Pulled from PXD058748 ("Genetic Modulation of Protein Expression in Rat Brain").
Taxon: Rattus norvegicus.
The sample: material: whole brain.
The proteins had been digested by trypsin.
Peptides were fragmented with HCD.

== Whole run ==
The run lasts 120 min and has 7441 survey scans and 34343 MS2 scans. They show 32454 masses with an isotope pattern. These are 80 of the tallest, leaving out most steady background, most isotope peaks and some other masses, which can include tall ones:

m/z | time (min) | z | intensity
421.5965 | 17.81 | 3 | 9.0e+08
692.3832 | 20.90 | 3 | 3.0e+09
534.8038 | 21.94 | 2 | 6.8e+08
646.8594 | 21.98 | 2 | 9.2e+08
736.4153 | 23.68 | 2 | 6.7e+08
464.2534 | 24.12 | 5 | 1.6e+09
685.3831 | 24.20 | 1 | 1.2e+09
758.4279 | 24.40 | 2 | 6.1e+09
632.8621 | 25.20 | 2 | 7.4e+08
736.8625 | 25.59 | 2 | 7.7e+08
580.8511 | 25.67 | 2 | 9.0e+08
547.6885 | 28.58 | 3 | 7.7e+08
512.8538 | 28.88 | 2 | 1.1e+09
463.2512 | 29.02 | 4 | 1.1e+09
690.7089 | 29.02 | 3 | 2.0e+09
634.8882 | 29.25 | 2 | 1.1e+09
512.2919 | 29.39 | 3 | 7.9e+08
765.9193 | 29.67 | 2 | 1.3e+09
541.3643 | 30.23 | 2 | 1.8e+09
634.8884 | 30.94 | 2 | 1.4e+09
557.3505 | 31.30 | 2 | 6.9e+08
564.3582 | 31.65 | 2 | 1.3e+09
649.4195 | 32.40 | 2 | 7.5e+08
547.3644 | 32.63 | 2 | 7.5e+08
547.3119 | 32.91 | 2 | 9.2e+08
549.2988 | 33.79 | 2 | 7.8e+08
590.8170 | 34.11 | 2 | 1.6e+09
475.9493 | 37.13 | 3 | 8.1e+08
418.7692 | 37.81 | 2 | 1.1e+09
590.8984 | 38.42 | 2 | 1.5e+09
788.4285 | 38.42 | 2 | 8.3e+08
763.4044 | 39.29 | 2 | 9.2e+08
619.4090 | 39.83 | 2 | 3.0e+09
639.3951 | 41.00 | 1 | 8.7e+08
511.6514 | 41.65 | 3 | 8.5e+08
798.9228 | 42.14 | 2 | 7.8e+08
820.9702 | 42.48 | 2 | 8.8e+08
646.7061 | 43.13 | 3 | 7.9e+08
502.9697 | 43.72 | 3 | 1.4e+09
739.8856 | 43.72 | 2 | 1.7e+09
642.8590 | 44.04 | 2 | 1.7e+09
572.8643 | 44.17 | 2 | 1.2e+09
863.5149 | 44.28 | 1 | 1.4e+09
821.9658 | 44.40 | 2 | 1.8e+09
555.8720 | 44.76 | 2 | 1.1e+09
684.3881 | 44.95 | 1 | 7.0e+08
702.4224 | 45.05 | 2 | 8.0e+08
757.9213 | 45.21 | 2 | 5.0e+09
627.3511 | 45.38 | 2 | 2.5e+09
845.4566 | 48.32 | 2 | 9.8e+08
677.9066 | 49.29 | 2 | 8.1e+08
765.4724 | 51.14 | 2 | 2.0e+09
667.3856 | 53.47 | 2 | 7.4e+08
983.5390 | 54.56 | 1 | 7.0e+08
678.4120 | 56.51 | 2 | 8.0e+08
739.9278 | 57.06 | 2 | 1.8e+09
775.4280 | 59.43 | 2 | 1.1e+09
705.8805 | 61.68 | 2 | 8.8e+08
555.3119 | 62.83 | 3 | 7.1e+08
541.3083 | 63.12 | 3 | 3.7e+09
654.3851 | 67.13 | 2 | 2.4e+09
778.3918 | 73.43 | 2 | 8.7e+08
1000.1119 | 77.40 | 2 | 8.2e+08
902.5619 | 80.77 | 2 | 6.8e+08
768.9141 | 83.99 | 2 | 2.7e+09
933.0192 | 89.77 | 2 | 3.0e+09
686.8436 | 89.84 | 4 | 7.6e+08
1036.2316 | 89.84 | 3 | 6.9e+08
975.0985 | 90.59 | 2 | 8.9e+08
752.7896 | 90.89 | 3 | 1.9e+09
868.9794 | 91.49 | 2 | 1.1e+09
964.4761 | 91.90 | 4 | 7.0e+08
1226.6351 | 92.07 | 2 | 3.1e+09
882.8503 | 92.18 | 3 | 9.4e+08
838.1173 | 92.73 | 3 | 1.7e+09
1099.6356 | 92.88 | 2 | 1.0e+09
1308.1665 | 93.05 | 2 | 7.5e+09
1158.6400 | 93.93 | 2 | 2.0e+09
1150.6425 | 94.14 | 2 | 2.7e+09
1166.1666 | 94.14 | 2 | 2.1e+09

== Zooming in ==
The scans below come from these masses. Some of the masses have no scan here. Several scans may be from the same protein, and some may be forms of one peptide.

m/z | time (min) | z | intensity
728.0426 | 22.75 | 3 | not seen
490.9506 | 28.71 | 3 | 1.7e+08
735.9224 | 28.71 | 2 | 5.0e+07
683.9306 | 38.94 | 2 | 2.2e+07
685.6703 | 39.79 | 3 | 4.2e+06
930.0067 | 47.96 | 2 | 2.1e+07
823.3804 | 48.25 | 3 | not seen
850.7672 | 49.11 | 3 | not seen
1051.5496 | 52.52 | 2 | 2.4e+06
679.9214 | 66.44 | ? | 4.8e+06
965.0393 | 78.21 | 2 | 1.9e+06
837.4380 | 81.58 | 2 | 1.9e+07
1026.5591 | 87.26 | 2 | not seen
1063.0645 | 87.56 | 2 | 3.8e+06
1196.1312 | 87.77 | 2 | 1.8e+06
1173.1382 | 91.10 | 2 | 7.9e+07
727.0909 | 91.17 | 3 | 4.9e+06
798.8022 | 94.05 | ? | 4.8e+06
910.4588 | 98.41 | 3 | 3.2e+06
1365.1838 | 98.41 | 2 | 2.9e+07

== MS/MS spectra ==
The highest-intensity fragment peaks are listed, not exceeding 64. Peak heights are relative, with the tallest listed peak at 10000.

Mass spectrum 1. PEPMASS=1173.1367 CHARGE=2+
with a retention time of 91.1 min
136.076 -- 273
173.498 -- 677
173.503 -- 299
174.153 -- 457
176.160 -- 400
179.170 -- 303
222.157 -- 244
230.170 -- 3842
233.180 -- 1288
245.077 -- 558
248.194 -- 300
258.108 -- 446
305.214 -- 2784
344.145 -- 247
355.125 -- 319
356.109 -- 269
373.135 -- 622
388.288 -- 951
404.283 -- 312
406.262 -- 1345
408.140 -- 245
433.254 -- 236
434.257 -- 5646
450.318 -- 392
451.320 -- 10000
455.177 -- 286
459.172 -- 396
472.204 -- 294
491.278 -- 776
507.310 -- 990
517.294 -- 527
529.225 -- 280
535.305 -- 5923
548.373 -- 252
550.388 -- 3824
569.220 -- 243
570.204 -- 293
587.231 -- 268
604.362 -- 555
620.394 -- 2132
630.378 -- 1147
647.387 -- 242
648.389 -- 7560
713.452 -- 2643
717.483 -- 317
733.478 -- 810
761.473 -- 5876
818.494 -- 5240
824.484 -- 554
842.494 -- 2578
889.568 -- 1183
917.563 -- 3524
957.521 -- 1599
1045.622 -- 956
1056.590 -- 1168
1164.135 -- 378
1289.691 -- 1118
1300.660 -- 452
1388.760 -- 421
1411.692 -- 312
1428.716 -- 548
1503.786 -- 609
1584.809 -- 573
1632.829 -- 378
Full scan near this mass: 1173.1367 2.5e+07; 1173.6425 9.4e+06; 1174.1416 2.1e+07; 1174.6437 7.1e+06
Suggested sequence: (tmtpro)-ETLLGVQEDVDEYVK(tmtpro) 99%
Protein: Reticulocalbin-2 (Rcn2, Q62703)
Interpreted peaks:
y1 451.320
y2 550.388
y3 713.452
y4 842.494
y5 957.521
y6 1056.590
y8 1300.660
y9 1428.716
y11 1584.809
b1 434.257
b2 535.305
b3 648.389
b4 761.473
b5 818.494
b6 917.563
b7 1045.622
b9 1289.691
b10 1388.760
b11 1503.786
b12 1632.829
y4-H2O 824.484
y9-NH3 1411.692
b2-H2O 517.294
b3-H2O 630.378
a1 406.262
a2 507.310
a3 620.394
a4 733.478
a6 889.568
prec-H2O²⁺ 1164.135
internal ED 245.077
internal QE 258.108
internal EDV 344.145
internal QED-H2O 355.125
internal QED 373.135
internal DEY 408.140
internal EDVD 459.172
internal VQED 472.204
imm. Y 136.076
tag ion 305.214

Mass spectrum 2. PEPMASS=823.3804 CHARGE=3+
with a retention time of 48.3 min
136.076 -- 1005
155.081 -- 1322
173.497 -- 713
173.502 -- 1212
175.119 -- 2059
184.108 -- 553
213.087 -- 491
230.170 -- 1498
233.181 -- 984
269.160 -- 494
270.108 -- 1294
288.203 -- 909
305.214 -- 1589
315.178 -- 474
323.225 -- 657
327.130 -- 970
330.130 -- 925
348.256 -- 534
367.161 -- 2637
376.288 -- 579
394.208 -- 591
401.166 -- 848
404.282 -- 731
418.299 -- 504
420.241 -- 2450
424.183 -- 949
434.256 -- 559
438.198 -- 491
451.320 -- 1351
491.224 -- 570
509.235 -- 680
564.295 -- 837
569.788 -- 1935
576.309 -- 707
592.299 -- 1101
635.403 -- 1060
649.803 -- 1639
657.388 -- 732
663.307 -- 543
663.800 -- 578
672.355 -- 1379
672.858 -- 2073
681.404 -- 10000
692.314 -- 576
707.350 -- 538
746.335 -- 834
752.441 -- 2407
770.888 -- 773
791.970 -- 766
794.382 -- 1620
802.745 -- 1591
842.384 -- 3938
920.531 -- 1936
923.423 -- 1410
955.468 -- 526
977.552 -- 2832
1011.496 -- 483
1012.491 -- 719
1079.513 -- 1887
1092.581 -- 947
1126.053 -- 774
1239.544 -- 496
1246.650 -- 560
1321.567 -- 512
Suggested sequence: (tmtpro)-NGSYDIGM(ox)AC(cam)GVESMSLSNR 90%
Protein: 3-ketoacyl-CoA thiolase A, peroxisomal (Acaa1a, P21775)
Interpreted peaks:
y1 175.119
y5 576.309
y6 707.350
y7 794.382
y8 923.423
y10 1079.513
y11 1239.544
b7 1011.496
imm. Y 136.076
tag ion 305.214

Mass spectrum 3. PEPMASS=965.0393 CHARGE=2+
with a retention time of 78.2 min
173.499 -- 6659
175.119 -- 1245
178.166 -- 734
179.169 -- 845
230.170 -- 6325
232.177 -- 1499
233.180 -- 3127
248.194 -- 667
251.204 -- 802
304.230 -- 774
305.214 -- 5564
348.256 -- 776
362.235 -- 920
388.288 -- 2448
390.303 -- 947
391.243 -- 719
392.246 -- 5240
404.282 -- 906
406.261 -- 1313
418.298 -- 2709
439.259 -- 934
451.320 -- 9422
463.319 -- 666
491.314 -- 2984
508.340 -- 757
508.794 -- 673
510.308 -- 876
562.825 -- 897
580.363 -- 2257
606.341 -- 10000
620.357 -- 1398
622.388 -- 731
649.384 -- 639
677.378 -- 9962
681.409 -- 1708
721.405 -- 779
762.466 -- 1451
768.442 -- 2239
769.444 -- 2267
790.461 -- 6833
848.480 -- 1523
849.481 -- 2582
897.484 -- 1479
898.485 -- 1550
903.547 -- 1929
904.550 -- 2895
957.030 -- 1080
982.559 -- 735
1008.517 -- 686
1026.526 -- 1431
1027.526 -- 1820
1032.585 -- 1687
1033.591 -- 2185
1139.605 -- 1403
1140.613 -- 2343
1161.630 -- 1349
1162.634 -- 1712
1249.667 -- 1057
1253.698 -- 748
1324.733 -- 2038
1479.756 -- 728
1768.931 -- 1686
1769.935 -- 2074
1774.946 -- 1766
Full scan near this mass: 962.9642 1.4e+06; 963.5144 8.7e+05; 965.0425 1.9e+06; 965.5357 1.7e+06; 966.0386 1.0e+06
Suggested sequence: (tmtpro)-SVDAILEESTEK(tmtpro) 99%
Protein: Ubiquitin carboxyl-terminal hydrolase 47 (Usp47, F1MAA1)
Interpreted peaks:
y1 451.320
y2 580.363
y3 681.409
y4 768.442
y5 897.484
y6 1026.526
y7 1139.605
b1 392.246
b2 491.314
b3 606.341
b4 677.378
b5 790.461
b6 903.547
b7 1032.585
b8 1161.630
y6-H2O 1008.517
a2 463.319
a4 649.384
a5 762.466
tag ion 305.214
y5 isotope 898.485
y6 isotope 1027.526
b7 isotope 1033.591
b8 isotope 1162.634

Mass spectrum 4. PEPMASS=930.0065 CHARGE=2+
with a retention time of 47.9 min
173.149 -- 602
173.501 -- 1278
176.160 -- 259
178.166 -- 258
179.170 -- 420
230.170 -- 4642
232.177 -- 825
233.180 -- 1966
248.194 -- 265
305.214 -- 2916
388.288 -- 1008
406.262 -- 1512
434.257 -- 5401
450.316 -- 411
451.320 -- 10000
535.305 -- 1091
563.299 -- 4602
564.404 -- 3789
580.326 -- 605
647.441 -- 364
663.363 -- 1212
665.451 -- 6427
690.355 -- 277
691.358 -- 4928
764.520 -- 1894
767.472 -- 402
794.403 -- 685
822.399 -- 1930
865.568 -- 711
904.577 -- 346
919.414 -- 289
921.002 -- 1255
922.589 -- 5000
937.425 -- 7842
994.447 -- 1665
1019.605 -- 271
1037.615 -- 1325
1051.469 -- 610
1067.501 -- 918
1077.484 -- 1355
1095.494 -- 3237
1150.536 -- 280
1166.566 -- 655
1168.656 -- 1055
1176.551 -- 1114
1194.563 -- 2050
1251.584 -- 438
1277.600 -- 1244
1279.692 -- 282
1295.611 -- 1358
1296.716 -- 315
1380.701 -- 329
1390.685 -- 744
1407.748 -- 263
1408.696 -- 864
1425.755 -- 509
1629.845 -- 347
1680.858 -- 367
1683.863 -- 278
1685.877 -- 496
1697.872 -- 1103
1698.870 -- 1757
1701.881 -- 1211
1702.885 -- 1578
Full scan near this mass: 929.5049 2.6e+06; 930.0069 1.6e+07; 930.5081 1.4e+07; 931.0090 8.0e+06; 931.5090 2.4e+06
Suggested sequence: (tmtpro)-EEQMDGTVTLK(tmtpro) 99%
Protein: DNA damage-binding protein 1 (Ddb1, Q9ESW0)
Interpreted peaks:
y1 451.320
y2 564.404
y3 665.451
y4 764.520
y5 865.568
y6 922.589
y7 1037.615
y8 1168.656
y9 1296.716
y10 1425.755
b1 434.257
b2 563.299
b3 691.358
b4 822.399
b5 937.425
b6 994.447
b7 1095.494
b8 1194.563
b9 1295.611
b10 1408.696
y3-H2O 647.441
y6-H2O 904.577
y7-H2O 1019.605
y9-NH3 1279.692
y10-H2O 1407.748
b5-H2O 919.414
b7-H2O 1077.484
b8-H2O 1176.551
b9-H2O 1277.600
b10-H2O 1390.685
a1 406.262
a2 535.305
a3 663.363
a4 794.403
a7 1067.501
a8 1166.566
a10 1380.701
prec-H2O²⁺ 921.002
tag ion 305.214

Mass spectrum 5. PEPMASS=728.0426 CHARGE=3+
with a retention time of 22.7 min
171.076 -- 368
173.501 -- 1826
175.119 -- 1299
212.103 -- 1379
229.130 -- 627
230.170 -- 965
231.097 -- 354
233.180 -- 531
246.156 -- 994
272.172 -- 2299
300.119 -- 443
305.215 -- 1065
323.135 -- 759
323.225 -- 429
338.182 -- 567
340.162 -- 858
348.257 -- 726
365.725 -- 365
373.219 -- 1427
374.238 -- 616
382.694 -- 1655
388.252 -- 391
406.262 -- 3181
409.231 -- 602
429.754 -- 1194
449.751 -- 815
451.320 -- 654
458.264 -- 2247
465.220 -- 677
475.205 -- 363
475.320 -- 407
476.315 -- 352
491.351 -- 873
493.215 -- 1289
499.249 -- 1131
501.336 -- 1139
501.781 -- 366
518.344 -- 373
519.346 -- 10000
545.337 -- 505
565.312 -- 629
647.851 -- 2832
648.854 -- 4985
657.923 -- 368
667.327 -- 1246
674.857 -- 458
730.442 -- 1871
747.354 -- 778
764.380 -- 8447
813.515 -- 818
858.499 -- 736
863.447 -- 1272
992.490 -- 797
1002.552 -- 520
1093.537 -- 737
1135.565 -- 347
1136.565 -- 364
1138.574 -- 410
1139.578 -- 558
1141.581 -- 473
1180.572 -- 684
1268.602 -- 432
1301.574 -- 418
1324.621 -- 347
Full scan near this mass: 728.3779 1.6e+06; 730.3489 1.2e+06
Suggested sequence: (tmtpro)-TLPNQGSSTEVPGNSHPR 99%
Protein: Trafficking kinesin-binding protein 2 (Trak2, Q8R2H7)
Interpreted peaks:
y1 175.119
y2 272.172
y3 409.231
y6 667.327
y7 764.380
y7²⁺ 382.694
y8 863.447
y9 992.490
y10 1093.537
y11 1180.572
y13 1324.621
b1 406.262
b2 519.346
b4 730.442
b5 858.499
b7 1002.552
y7-NH3 747.354
b2-H2O 501.336
a2 491.351
internal PN 212.103
internal TE 231.097
internal PNQ 340.162
internal PGNSH 493.215
tag ion 305.215

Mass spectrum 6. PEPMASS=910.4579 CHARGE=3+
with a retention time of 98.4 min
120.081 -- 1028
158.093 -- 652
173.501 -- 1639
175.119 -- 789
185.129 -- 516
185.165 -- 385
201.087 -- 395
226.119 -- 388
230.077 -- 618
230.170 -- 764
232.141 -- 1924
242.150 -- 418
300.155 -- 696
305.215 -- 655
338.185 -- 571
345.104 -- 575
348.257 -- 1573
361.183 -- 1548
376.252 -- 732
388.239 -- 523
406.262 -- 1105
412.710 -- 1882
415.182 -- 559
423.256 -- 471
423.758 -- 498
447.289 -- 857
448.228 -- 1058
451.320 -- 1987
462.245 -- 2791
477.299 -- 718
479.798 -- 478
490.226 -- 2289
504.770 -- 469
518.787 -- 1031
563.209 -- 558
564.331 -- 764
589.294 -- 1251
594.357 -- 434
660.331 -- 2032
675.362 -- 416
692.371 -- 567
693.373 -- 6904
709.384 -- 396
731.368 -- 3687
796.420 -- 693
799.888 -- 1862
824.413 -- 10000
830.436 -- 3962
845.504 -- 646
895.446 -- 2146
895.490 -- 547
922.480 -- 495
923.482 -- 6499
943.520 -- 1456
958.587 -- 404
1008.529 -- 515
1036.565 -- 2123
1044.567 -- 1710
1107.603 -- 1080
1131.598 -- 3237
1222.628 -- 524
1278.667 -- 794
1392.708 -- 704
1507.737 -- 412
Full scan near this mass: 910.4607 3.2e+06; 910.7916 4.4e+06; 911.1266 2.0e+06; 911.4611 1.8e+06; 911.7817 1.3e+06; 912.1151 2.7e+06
Suggested sequence: (tmtpro)-TASEMVLADDNFSTIVAAVEEGR 99%
Protein: Sarcoplasmic/endoplasmic reticulum calcium ATPase 2 (Atp2a2, P11507) (or a close relative)
Interpreted peaks:
y1 175.119
y2 232.141
y3 361.183
y4 490.226
y5 589.294
y6 660.331
y7 731.368
y8 830.436
y9 943.520
y10 1044.567
y11 1131.598
y12 1278.667
y13 1392.708
y14 1507.737
b1 406.262
b2 477.299
b3 564.331
b4 693.373
b5 824.413
b6 923.482
b7 1036.565
b8 1107.603
b9 1222.628
y1-NH3 158.093
b4-H2O 675.362
a5 796.420
a6 895.490
internal LA 185.129
internal DN 230.077
internal VAA 242.150
internal LAD 300.155
internal DDN 345.104
internal LADD 415.182
imm. F 120.081
tag ion 305.215

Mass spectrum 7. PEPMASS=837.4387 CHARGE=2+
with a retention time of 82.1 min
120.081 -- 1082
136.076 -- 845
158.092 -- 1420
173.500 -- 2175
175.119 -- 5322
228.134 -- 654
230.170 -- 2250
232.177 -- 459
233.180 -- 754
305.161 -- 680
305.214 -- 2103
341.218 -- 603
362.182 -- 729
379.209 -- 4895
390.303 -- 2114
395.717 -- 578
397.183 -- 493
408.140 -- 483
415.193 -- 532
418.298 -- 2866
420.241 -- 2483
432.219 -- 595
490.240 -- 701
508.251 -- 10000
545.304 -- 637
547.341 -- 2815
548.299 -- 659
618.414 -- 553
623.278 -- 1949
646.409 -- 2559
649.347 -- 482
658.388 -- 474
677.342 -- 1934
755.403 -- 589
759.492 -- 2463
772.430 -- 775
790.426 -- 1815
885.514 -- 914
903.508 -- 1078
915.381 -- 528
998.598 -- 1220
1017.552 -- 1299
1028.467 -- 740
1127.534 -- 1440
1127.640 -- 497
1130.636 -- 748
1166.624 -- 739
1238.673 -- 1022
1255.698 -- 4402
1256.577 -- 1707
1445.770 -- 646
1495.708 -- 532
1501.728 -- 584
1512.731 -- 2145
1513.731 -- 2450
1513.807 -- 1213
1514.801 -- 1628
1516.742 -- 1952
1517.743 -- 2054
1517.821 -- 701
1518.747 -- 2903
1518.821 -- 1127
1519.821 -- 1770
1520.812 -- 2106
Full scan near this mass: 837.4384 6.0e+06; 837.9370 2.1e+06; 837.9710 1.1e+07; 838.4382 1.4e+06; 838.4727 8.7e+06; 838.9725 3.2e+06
Suggested sequence: (tmtpro)-IEVLYEDEGFR 99%
Protein: 26S proteasome non-ATPase regulatory subunit 1 (Psmd1, O88761)
Interpreted peaks:
y1 175.119
y3 379.209
y4 508.251
y5 623.278
y7 915.381
y8 1028.467
y9 1127.534
y10 1256.577
b1 418.298
b2 547.341
b3 646.409
b4 759.492
b7 1166.624
y1-NH3 158.092
y2-NH3 305.161
y3-NH3 362.182
y4-H2O 490.240
a1 390.303
a3 618.414
internal YED 408.140
imm. F 120.081
imm. Y 136.076
tag ion 305.214

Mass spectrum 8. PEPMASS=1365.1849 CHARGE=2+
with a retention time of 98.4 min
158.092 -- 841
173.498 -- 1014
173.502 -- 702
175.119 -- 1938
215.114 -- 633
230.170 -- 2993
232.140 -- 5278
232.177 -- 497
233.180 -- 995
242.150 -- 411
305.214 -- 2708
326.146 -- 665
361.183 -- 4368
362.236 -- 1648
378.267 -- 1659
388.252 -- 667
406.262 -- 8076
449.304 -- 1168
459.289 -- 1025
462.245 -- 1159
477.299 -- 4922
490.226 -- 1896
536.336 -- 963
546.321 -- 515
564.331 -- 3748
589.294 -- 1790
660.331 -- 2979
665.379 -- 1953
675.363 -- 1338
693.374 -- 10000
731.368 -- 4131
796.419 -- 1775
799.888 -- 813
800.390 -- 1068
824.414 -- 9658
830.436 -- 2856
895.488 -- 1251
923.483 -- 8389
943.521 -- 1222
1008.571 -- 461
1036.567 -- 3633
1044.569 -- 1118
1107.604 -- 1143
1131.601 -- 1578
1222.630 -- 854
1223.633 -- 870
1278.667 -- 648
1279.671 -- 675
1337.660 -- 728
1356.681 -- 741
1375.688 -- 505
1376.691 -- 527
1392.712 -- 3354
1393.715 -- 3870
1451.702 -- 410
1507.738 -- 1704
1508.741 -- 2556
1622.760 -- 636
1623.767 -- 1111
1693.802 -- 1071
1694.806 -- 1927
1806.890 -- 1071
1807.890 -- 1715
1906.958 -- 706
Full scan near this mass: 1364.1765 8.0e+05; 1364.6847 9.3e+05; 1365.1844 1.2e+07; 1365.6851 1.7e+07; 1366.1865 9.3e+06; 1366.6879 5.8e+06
The same neutral mass as scan 6, at another charge and at about the same time. Recurring here: that scan's y7, y8, y9, y10, y11, y12, y13 and y14.
Suggested sequence: (tmtpro)-TASEMVLADDNFSTIVAAVEEGR 99%
Protein: Sarcoplasmic/endoplasmic reticulum calcium ATPase 2 (Atp2a2, P11507) (or a close relative)
Interpreted peaks:
y1 175.119
y2 232.140
y3 361.183
y4 490.226
y5 589.294
y6 660.331
y7 731.368
y8 830.436
y9 943.521
y10 1044.569
y11 1131.601
y12 1278.667
y13 1392.712
y14 1507.738
y15 1622.760
y16 1693.802
y17 1806.890
b1 406.262
b2 477.299
b3 564.331
b4 693.374
b5 824.414
b6 923.483
b7 1036.567
b8 1107.604
b9 1222.630
b10 1337.660
b11 1451.702
y1-NH3 158.092
y2-NH3 215.114
y13-NH3 1375.688
b2-H2O 459.289
b3-H2O 546.321
b4-H2O 675.363
a1 378.267
a2 449.304
a3 536.336
a4 665.379
a5 796.419
a6 895.488
a7 1008.571
prec-NH3²⁺ 1356.681
internal VAA 242.150
tag ion 305.214
b9 isotope 1223.633
y12 isotope 1279.671
y13-NH3 isotope 1376.691
y13 isotope 1393.715
y14 isotope 1508.741
y15 isotope 1623.767
y16 isotope 1694.806
y17 isotope 1807.890

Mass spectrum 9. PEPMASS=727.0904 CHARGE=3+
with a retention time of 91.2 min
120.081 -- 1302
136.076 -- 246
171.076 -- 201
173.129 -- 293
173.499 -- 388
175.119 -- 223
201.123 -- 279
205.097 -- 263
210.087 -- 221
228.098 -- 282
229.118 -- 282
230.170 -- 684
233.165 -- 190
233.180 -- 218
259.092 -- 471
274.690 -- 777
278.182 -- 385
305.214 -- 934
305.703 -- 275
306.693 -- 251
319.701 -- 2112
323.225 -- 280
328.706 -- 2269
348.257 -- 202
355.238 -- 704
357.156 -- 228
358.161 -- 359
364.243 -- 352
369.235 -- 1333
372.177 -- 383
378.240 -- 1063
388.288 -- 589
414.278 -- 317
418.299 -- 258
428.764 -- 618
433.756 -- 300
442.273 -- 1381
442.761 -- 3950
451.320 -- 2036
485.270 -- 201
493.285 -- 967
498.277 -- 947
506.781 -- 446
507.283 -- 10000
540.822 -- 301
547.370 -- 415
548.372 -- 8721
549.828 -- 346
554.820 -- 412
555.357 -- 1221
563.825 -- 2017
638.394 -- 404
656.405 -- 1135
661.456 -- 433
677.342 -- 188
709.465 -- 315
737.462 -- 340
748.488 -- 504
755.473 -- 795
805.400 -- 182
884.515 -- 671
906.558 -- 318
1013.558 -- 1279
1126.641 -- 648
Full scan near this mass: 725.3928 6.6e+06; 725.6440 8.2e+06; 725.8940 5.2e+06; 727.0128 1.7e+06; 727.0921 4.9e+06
Suggested sequence: (tmtpro)-HLTVEELFGTSLPK(tmtpro) 99%
Protein: 5'-(N(7)-methylguanosine 5'-triphospho)-[mRNA] hydrolase (Dcp1a, D4AE80)
Interpreted peaks:
y1 451.320
y2 548.372
y2²⁺ 274.690
y3 661.456
y4 748.488
y6 906.558
b1 442.273
b2 555.357
b2²⁺ 278.182
b3 656.405
b3²⁺ 328.706
b4 755.473
b4²⁺ 378.240
b5 884.515
b5²⁺ 442.761
b6 1013.558
b6²⁺ 507.283
b7 1126.641
b7²⁺ 563.825
b3-H2O 638.394
b3-H2O²⁺ 319.701
b4-H2O 737.462
b4-H2O²⁺ 369.235
b5-H2O²⁺ 433.756
b6-H2O²⁺ 498.277
b7-H2O²⁺ 554.820
a1 414.278
internal TV-CO 173.129
internal TV 201.123
internal FG 205.097
internal VE 229.118
internal EE 259.092
internal VEE 358.161
internal EEL 372.177
imm. F 120.081
tag ion 305.214

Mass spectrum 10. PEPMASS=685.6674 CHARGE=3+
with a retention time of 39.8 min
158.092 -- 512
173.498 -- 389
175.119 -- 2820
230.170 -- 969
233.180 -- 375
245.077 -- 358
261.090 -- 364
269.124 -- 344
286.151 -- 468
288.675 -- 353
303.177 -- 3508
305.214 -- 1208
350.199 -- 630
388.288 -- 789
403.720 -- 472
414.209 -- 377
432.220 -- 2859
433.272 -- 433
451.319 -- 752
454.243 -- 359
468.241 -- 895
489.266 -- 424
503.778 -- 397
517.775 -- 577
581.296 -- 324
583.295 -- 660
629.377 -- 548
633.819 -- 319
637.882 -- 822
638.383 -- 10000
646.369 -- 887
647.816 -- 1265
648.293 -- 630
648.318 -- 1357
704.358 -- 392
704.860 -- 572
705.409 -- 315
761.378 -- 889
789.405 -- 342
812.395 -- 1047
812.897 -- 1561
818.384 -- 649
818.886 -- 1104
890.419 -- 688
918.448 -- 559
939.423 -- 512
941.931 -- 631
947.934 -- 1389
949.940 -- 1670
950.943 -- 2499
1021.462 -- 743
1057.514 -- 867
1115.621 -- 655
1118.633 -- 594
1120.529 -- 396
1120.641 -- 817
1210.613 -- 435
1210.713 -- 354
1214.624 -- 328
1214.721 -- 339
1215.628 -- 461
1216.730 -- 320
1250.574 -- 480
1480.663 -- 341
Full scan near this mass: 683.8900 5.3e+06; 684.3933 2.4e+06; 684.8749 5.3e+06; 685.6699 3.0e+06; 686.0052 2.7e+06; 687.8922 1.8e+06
Suggested sequence: (tmtpro)-DRTEEVMELTDEQR 99%
Protein: Ubiquitin carboxyl-terminal hydrolase 47 (Usp47, F1MAA1)
Interpreted peaks:
y1 175.119
y2 303.177
y3 432.220
y5 648.293
y6 761.378
y7 890.419
y8 1021.462
y9 1120.529
y13²⁺ 818.384
b2²⁺ 288.675
b4²⁺ 403.720
b5²⁺ 468.241
b6²⁺ 517.775
b7²⁺ 583.295
b8²⁺ 647.816
b9²⁺ 704.358
b11²⁺ 812.395
y1-NH3 158.092
y2-NH3 286.151
y3-H2O 414.209
b4-NH3 789.405
b5-NH3 918.448
tag ion 305.214
b8²⁺ isotope 648.318
b9²⁺ isotope 704.860
b11²⁺ isotope 812.897
y13²⁺ isotope 818.886

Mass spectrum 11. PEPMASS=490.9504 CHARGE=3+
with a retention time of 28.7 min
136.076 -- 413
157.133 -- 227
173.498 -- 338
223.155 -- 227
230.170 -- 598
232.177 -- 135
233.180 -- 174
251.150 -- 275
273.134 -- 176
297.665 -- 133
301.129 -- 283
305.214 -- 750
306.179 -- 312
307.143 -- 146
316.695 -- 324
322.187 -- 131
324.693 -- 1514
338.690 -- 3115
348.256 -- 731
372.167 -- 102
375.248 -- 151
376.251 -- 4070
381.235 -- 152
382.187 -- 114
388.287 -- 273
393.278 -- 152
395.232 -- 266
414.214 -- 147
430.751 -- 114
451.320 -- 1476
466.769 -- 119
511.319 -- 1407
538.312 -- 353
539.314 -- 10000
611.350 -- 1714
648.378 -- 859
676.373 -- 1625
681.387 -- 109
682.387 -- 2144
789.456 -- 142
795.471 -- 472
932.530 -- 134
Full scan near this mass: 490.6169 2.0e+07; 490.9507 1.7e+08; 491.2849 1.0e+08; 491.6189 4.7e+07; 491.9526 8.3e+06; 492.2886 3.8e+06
Suggested sequence: (tmtpro)-AYHLAC(cam)K(tmtpro) 99%
Protein: Protein kinase C and casein kinase substrate in neurons protein 1 (Pacsin1, Q9Z0W5)
Interpreted peaks:
y1 451.320
y2 611.350
y2²⁺ 306.179
y3 682.387
y4 795.471
y5 932.530
y5²⁺ 466.769
b1 376.251
b2 539.314
b3 676.373
b3²⁺ 338.690
b4 789.456
b4²⁺ 395.232
b5²⁺ 430.751
y2-NH3²⁺ 297.665
a1 348.256
a2 511.319
a3 648.378
internal HL-CO 223.155
internal HL 251.150
internal YH-CO 273.134
internal YH 301.129
internal HLA 322.187
internal YHL 414.214
imm. Y 136.076
tag ion 305.214

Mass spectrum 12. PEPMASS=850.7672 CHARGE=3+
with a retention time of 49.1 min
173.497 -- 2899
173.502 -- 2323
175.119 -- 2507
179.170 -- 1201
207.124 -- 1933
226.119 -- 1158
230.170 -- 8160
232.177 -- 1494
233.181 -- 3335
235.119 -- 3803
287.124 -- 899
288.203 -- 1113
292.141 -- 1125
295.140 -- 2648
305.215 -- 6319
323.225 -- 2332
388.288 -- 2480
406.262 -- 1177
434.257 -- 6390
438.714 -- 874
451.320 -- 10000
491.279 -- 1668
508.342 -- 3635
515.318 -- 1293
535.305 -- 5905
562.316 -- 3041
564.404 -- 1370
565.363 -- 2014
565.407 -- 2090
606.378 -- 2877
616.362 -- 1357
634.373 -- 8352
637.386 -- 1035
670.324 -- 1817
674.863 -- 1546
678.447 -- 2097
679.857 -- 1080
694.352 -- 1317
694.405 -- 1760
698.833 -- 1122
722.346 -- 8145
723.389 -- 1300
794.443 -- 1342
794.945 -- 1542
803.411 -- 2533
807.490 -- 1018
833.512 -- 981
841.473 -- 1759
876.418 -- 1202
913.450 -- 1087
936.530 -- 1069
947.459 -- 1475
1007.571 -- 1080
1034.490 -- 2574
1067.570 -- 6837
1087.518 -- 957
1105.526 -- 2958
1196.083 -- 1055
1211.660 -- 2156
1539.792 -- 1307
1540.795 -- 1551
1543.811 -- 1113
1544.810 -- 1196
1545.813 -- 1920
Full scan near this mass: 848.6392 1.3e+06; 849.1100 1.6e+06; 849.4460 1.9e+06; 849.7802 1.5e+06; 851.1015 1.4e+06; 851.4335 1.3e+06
Suggested sequence: (tmtpro)-EGAC(cam)PGASAPHGFAEELNK(tmtpro) 99%
Protein: Plexin-A3 (Plxna3, D3ZPX4)
Interpreted peaks:
y1 451.320
y2 565.363
y3 678.447
y4 807.490
y5 936.530
y6 1007.571
y8 1211.660
y9²⁺ 674.863
y10²⁺ 723.389
b1 434.257
b2 491.279
b3 562.316
b4 722.346
b6 876.418
b7 947.459
b8 1034.490
b9 1105.526
b11²⁺ 670.324
b12²⁺ 698.833
b9-H2O 1087.518
a1 406.262
a4 694.352
internal PGA 226.119
internal PHG 292.141
tag ion 305.215

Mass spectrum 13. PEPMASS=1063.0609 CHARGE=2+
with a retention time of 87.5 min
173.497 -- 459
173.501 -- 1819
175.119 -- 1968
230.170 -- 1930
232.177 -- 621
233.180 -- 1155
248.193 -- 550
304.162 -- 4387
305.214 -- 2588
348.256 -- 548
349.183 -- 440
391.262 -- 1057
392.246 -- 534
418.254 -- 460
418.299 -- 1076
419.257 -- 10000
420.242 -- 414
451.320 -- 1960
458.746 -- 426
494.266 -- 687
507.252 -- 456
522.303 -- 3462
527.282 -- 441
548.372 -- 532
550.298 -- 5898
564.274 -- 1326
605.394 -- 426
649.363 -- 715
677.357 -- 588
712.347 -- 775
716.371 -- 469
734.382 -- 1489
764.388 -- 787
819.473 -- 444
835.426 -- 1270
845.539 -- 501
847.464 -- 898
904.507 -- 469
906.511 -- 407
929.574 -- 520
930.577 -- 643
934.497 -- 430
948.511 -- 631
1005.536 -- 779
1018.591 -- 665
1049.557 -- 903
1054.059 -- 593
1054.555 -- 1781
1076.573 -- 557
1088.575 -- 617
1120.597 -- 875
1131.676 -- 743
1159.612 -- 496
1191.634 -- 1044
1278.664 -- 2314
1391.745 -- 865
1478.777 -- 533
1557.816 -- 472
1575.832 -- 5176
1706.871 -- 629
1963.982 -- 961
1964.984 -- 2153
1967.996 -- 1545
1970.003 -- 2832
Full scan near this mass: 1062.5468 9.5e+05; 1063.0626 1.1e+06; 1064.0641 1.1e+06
Suggested sequence: (tmtpro)-NMPSLSAATLASLGGTSSR 99%
Protein: LRR binding FLII interacting protein 1 (Lrrfip1, A0A8I6A6Y5)
Interpreted peaks:
y1 175.119
y3 349.183
y5 507.252
y6 564.274
y7 677.357
y8 764.388
y9 835.426
y10 948.511
y11 1049.557
y12 1120.597
y13 1191.634
y14 1278.664
y15 1391.745
y16 1478.777
y17 1575.832
y18 1706.871
b1 419.257
b2 550.298
b4 734.382
b5 847.464
b6 934.497
b7 1005.536
b8 1076.573
y17-H2O 1557.816
b4-H2O 716.371
b9-H2O 1159.612
a1 391.262
a2 522.303
a5 819.473
prec-H2O²⁺ 1054.059
prec-NH3²⁺ 1054.555
internal PSLSAA 527.282
tag ion 305.214

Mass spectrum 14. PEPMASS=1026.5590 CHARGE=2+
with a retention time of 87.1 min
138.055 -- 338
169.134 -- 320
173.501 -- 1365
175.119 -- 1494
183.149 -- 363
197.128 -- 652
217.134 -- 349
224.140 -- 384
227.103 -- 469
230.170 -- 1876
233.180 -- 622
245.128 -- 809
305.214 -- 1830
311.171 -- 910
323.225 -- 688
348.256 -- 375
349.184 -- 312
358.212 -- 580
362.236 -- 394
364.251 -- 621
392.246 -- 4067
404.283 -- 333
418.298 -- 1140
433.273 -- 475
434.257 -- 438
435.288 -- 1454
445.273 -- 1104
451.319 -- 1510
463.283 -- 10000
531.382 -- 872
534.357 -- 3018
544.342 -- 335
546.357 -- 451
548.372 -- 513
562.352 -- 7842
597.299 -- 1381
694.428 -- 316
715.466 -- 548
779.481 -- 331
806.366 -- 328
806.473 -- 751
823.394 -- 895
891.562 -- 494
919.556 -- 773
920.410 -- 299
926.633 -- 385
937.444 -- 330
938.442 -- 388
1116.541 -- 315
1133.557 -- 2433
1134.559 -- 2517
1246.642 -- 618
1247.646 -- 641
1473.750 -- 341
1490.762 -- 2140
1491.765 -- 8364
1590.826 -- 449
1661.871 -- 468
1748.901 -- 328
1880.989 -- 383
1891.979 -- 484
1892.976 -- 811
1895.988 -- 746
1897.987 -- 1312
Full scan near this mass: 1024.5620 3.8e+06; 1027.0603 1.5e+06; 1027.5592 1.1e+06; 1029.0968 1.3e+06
Suggested sequence: (tmtpro)-SAVPFLPVNPEYSATR 99%
Protein: ARF GTPase-activating protein GIT1 (Git1, Q9Z272)
Interpreted peaks:
y1 175.119
y5 597.299
y7 823.394
y8 937.444
y10 1133.557
y11 1246.642
y13 1490.762
b1 392.246
b2 463.283
b3 562.352
b5 806.473
b6 919.556
y7-NH3 806.366
y8-NH3 920.410
y10-NH3 1116.541
b2-H2O 445.273
b3-H2O 544.342
a1 364.251
a2 435.288
a3 534.357
a6 891.562
internal VP-CO 169.134
internal VP 197.128
internal PF-CO 217.134
internal PE 227.103
internal PF 245.128
internal PVN 311.171
internal PFL 358.212
tag ion 305.214
y8 isotope 938.442
y10 isotope 1134.559
y11 isotope 1247.646

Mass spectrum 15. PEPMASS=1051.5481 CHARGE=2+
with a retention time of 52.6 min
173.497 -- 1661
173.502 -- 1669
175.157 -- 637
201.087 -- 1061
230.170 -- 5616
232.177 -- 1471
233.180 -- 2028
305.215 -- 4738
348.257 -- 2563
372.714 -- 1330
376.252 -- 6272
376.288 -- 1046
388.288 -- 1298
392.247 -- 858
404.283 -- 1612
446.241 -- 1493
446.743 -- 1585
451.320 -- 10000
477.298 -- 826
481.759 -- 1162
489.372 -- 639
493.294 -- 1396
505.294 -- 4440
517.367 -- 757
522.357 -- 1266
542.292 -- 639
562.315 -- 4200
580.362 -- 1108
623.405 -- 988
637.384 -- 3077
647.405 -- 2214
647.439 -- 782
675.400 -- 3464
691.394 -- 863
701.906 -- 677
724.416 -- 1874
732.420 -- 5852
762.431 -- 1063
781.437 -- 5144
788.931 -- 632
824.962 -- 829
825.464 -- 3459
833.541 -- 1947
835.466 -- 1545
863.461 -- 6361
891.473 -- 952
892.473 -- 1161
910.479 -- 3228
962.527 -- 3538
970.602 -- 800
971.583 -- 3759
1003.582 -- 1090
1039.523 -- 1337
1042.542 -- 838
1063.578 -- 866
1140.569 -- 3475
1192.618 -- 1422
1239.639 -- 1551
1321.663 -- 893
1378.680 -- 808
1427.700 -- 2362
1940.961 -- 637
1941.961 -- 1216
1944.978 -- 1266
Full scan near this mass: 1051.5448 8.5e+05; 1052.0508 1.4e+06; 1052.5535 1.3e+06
Suggested sequence: (tmtpro)-AEGLGMVTEEGSGEK(tmtpro) 99%
Protein: Ryanodine receptor 2 (Ryr2, B0LPN4)
Interpreted peaks:
y1 451.320
y2 580.362
y3 637.384
y4 724.416
y5 781.437
y6 910.479
y7 1039.523
y8 1140.569
y9 1239.639
y11 1427.700
b1 376.252
b2 505.294
b3 562.315
b4 675.400
b5 732.420
b6 863.461
b7 962.527
b8 1063.578
b9 1192.618
b10 1321.663
b11 1378.680
y6-H2O 892.473
a1 348.257
a2 477.298
a4 647.405
a6 835.466
prec-H2O²⁺ 1042.542
tag ion 305.215

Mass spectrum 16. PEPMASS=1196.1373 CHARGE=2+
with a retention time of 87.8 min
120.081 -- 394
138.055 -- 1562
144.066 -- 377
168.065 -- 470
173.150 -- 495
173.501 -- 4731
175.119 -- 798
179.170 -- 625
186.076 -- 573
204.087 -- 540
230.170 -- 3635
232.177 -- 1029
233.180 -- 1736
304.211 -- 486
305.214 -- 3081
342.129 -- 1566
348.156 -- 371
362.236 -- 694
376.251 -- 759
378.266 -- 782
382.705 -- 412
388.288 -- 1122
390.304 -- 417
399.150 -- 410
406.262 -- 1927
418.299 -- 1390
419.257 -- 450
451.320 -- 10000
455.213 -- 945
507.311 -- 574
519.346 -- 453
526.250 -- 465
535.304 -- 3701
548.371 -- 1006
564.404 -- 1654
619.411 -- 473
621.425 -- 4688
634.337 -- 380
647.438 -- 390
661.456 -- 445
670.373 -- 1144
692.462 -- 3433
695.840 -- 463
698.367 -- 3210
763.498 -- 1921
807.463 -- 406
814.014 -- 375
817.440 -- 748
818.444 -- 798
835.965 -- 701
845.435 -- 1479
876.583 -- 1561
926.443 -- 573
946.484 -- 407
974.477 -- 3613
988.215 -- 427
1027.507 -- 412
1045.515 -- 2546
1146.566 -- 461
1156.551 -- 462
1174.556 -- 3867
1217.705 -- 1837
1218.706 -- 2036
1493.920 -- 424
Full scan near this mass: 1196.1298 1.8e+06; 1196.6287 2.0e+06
Suggested sequence: (tmtpro)-TEYFEAEPEDLAAGIK(tmtpro) 99%
Protein: Phospholipid-transporting ATPase ABCA3 (Abca3, A0A0G2K1Q8)
Interpreted peaks:
y1 451.320
y2 564.404
y3 621.425
y4 692.462
y5 763.498
y6 876.583
y9 1217.705
b1 406.262
b2 535.304
b3 698.367
b4 845.435
b5 974.477
b6 1045.515
b7 1174.556
b6-H2O 1027.507
b7-H2O 1156.551
a1 378.266
a2 507.311
a3 670.373
a4 817.440
a5 946.484
a7 1146.566
internal PED 342.129
internal FEA 348.156
internal PEDL 455.213
internal PEDLA 526.250
imm. F 120.081
tag ion 305.214
y9 isotope 1218.706

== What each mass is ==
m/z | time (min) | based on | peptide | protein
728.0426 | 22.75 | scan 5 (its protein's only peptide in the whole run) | (tmtpro)-TLPNQGSSTEVPGNSHPR | Trak2 (rests on one peptide)
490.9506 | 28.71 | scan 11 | (tmtpro)-AYHLAC(cam)K(tmtpro) | Pacsin1
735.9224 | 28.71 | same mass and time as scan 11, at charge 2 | (tmtpro)-AYHLAC(cam)K(tmtpro) | Pacsin1
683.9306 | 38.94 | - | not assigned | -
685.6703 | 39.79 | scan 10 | (tmtpro)-DRTEEVMELTDEQR | Usp47
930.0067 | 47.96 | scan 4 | (tmtpro)-EEQMDGTVTLK(tmtpro) | Ddb1
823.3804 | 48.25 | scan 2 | (tmtpro)-NGSYDIGM(ox)AC(cam)GVESMSLSNR | Acaa1a
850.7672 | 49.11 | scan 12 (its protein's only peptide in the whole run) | (tmtpro)-EGAC(cam)PGASAPHGFAEELNK(tmtpro) | Plxna3 (rests on one peptide)
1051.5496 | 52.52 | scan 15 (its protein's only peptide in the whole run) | (tmtpro)-AEGLGMVTEEGSGEK(tmtpro) | Ryr2 (rests on one peptide)
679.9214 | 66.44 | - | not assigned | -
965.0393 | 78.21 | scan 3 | (tmtpro)-SVDAILEESTEK(tmtpro) | Usp47
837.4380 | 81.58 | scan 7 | (tmtpro)-IEVLYEDEGFR | Psmd1
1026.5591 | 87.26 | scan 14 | (tmtpro)-SAVPFLPVNPEYSATR | Git1
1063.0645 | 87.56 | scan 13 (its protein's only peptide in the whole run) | (tmtpro)-NMPSLSAATLASLGGTSSR | Lrrfip1 (rests on one peptide)
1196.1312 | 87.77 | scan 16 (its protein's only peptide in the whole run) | (tmtpro)-TEYFEAEPEDLAAGIK(tmtpro) | Abca3 (rests on one peptide)
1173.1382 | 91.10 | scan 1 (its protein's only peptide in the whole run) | (tmtpro)-ETLLGVQEDVDEYVK(tmtpro) | Rcn2 (rests on one peptide)
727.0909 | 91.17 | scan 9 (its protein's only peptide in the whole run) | (tmtpro)-HLTVEELFGTSLPK(tmtpro) | Dcp1a (rests on one peptide)
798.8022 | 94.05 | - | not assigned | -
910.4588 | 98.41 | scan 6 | (tmtpro)-TASEMVLADDNFSTIVAAVEEGR | Atp2a2 (or a close relative)
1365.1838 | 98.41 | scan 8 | (tmtpro)-TASEMVLADDNFSTIVAAVEEGR | Atp2a2 (or a close relative)

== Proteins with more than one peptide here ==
- Scans 3 and 10: 2 peptides of Ubiquitin carboxyl-terminal hydrolase 47 (Usp47, F1MAA1). These scans cover residues 848-859 and 1299-1312 of its 1355 residues.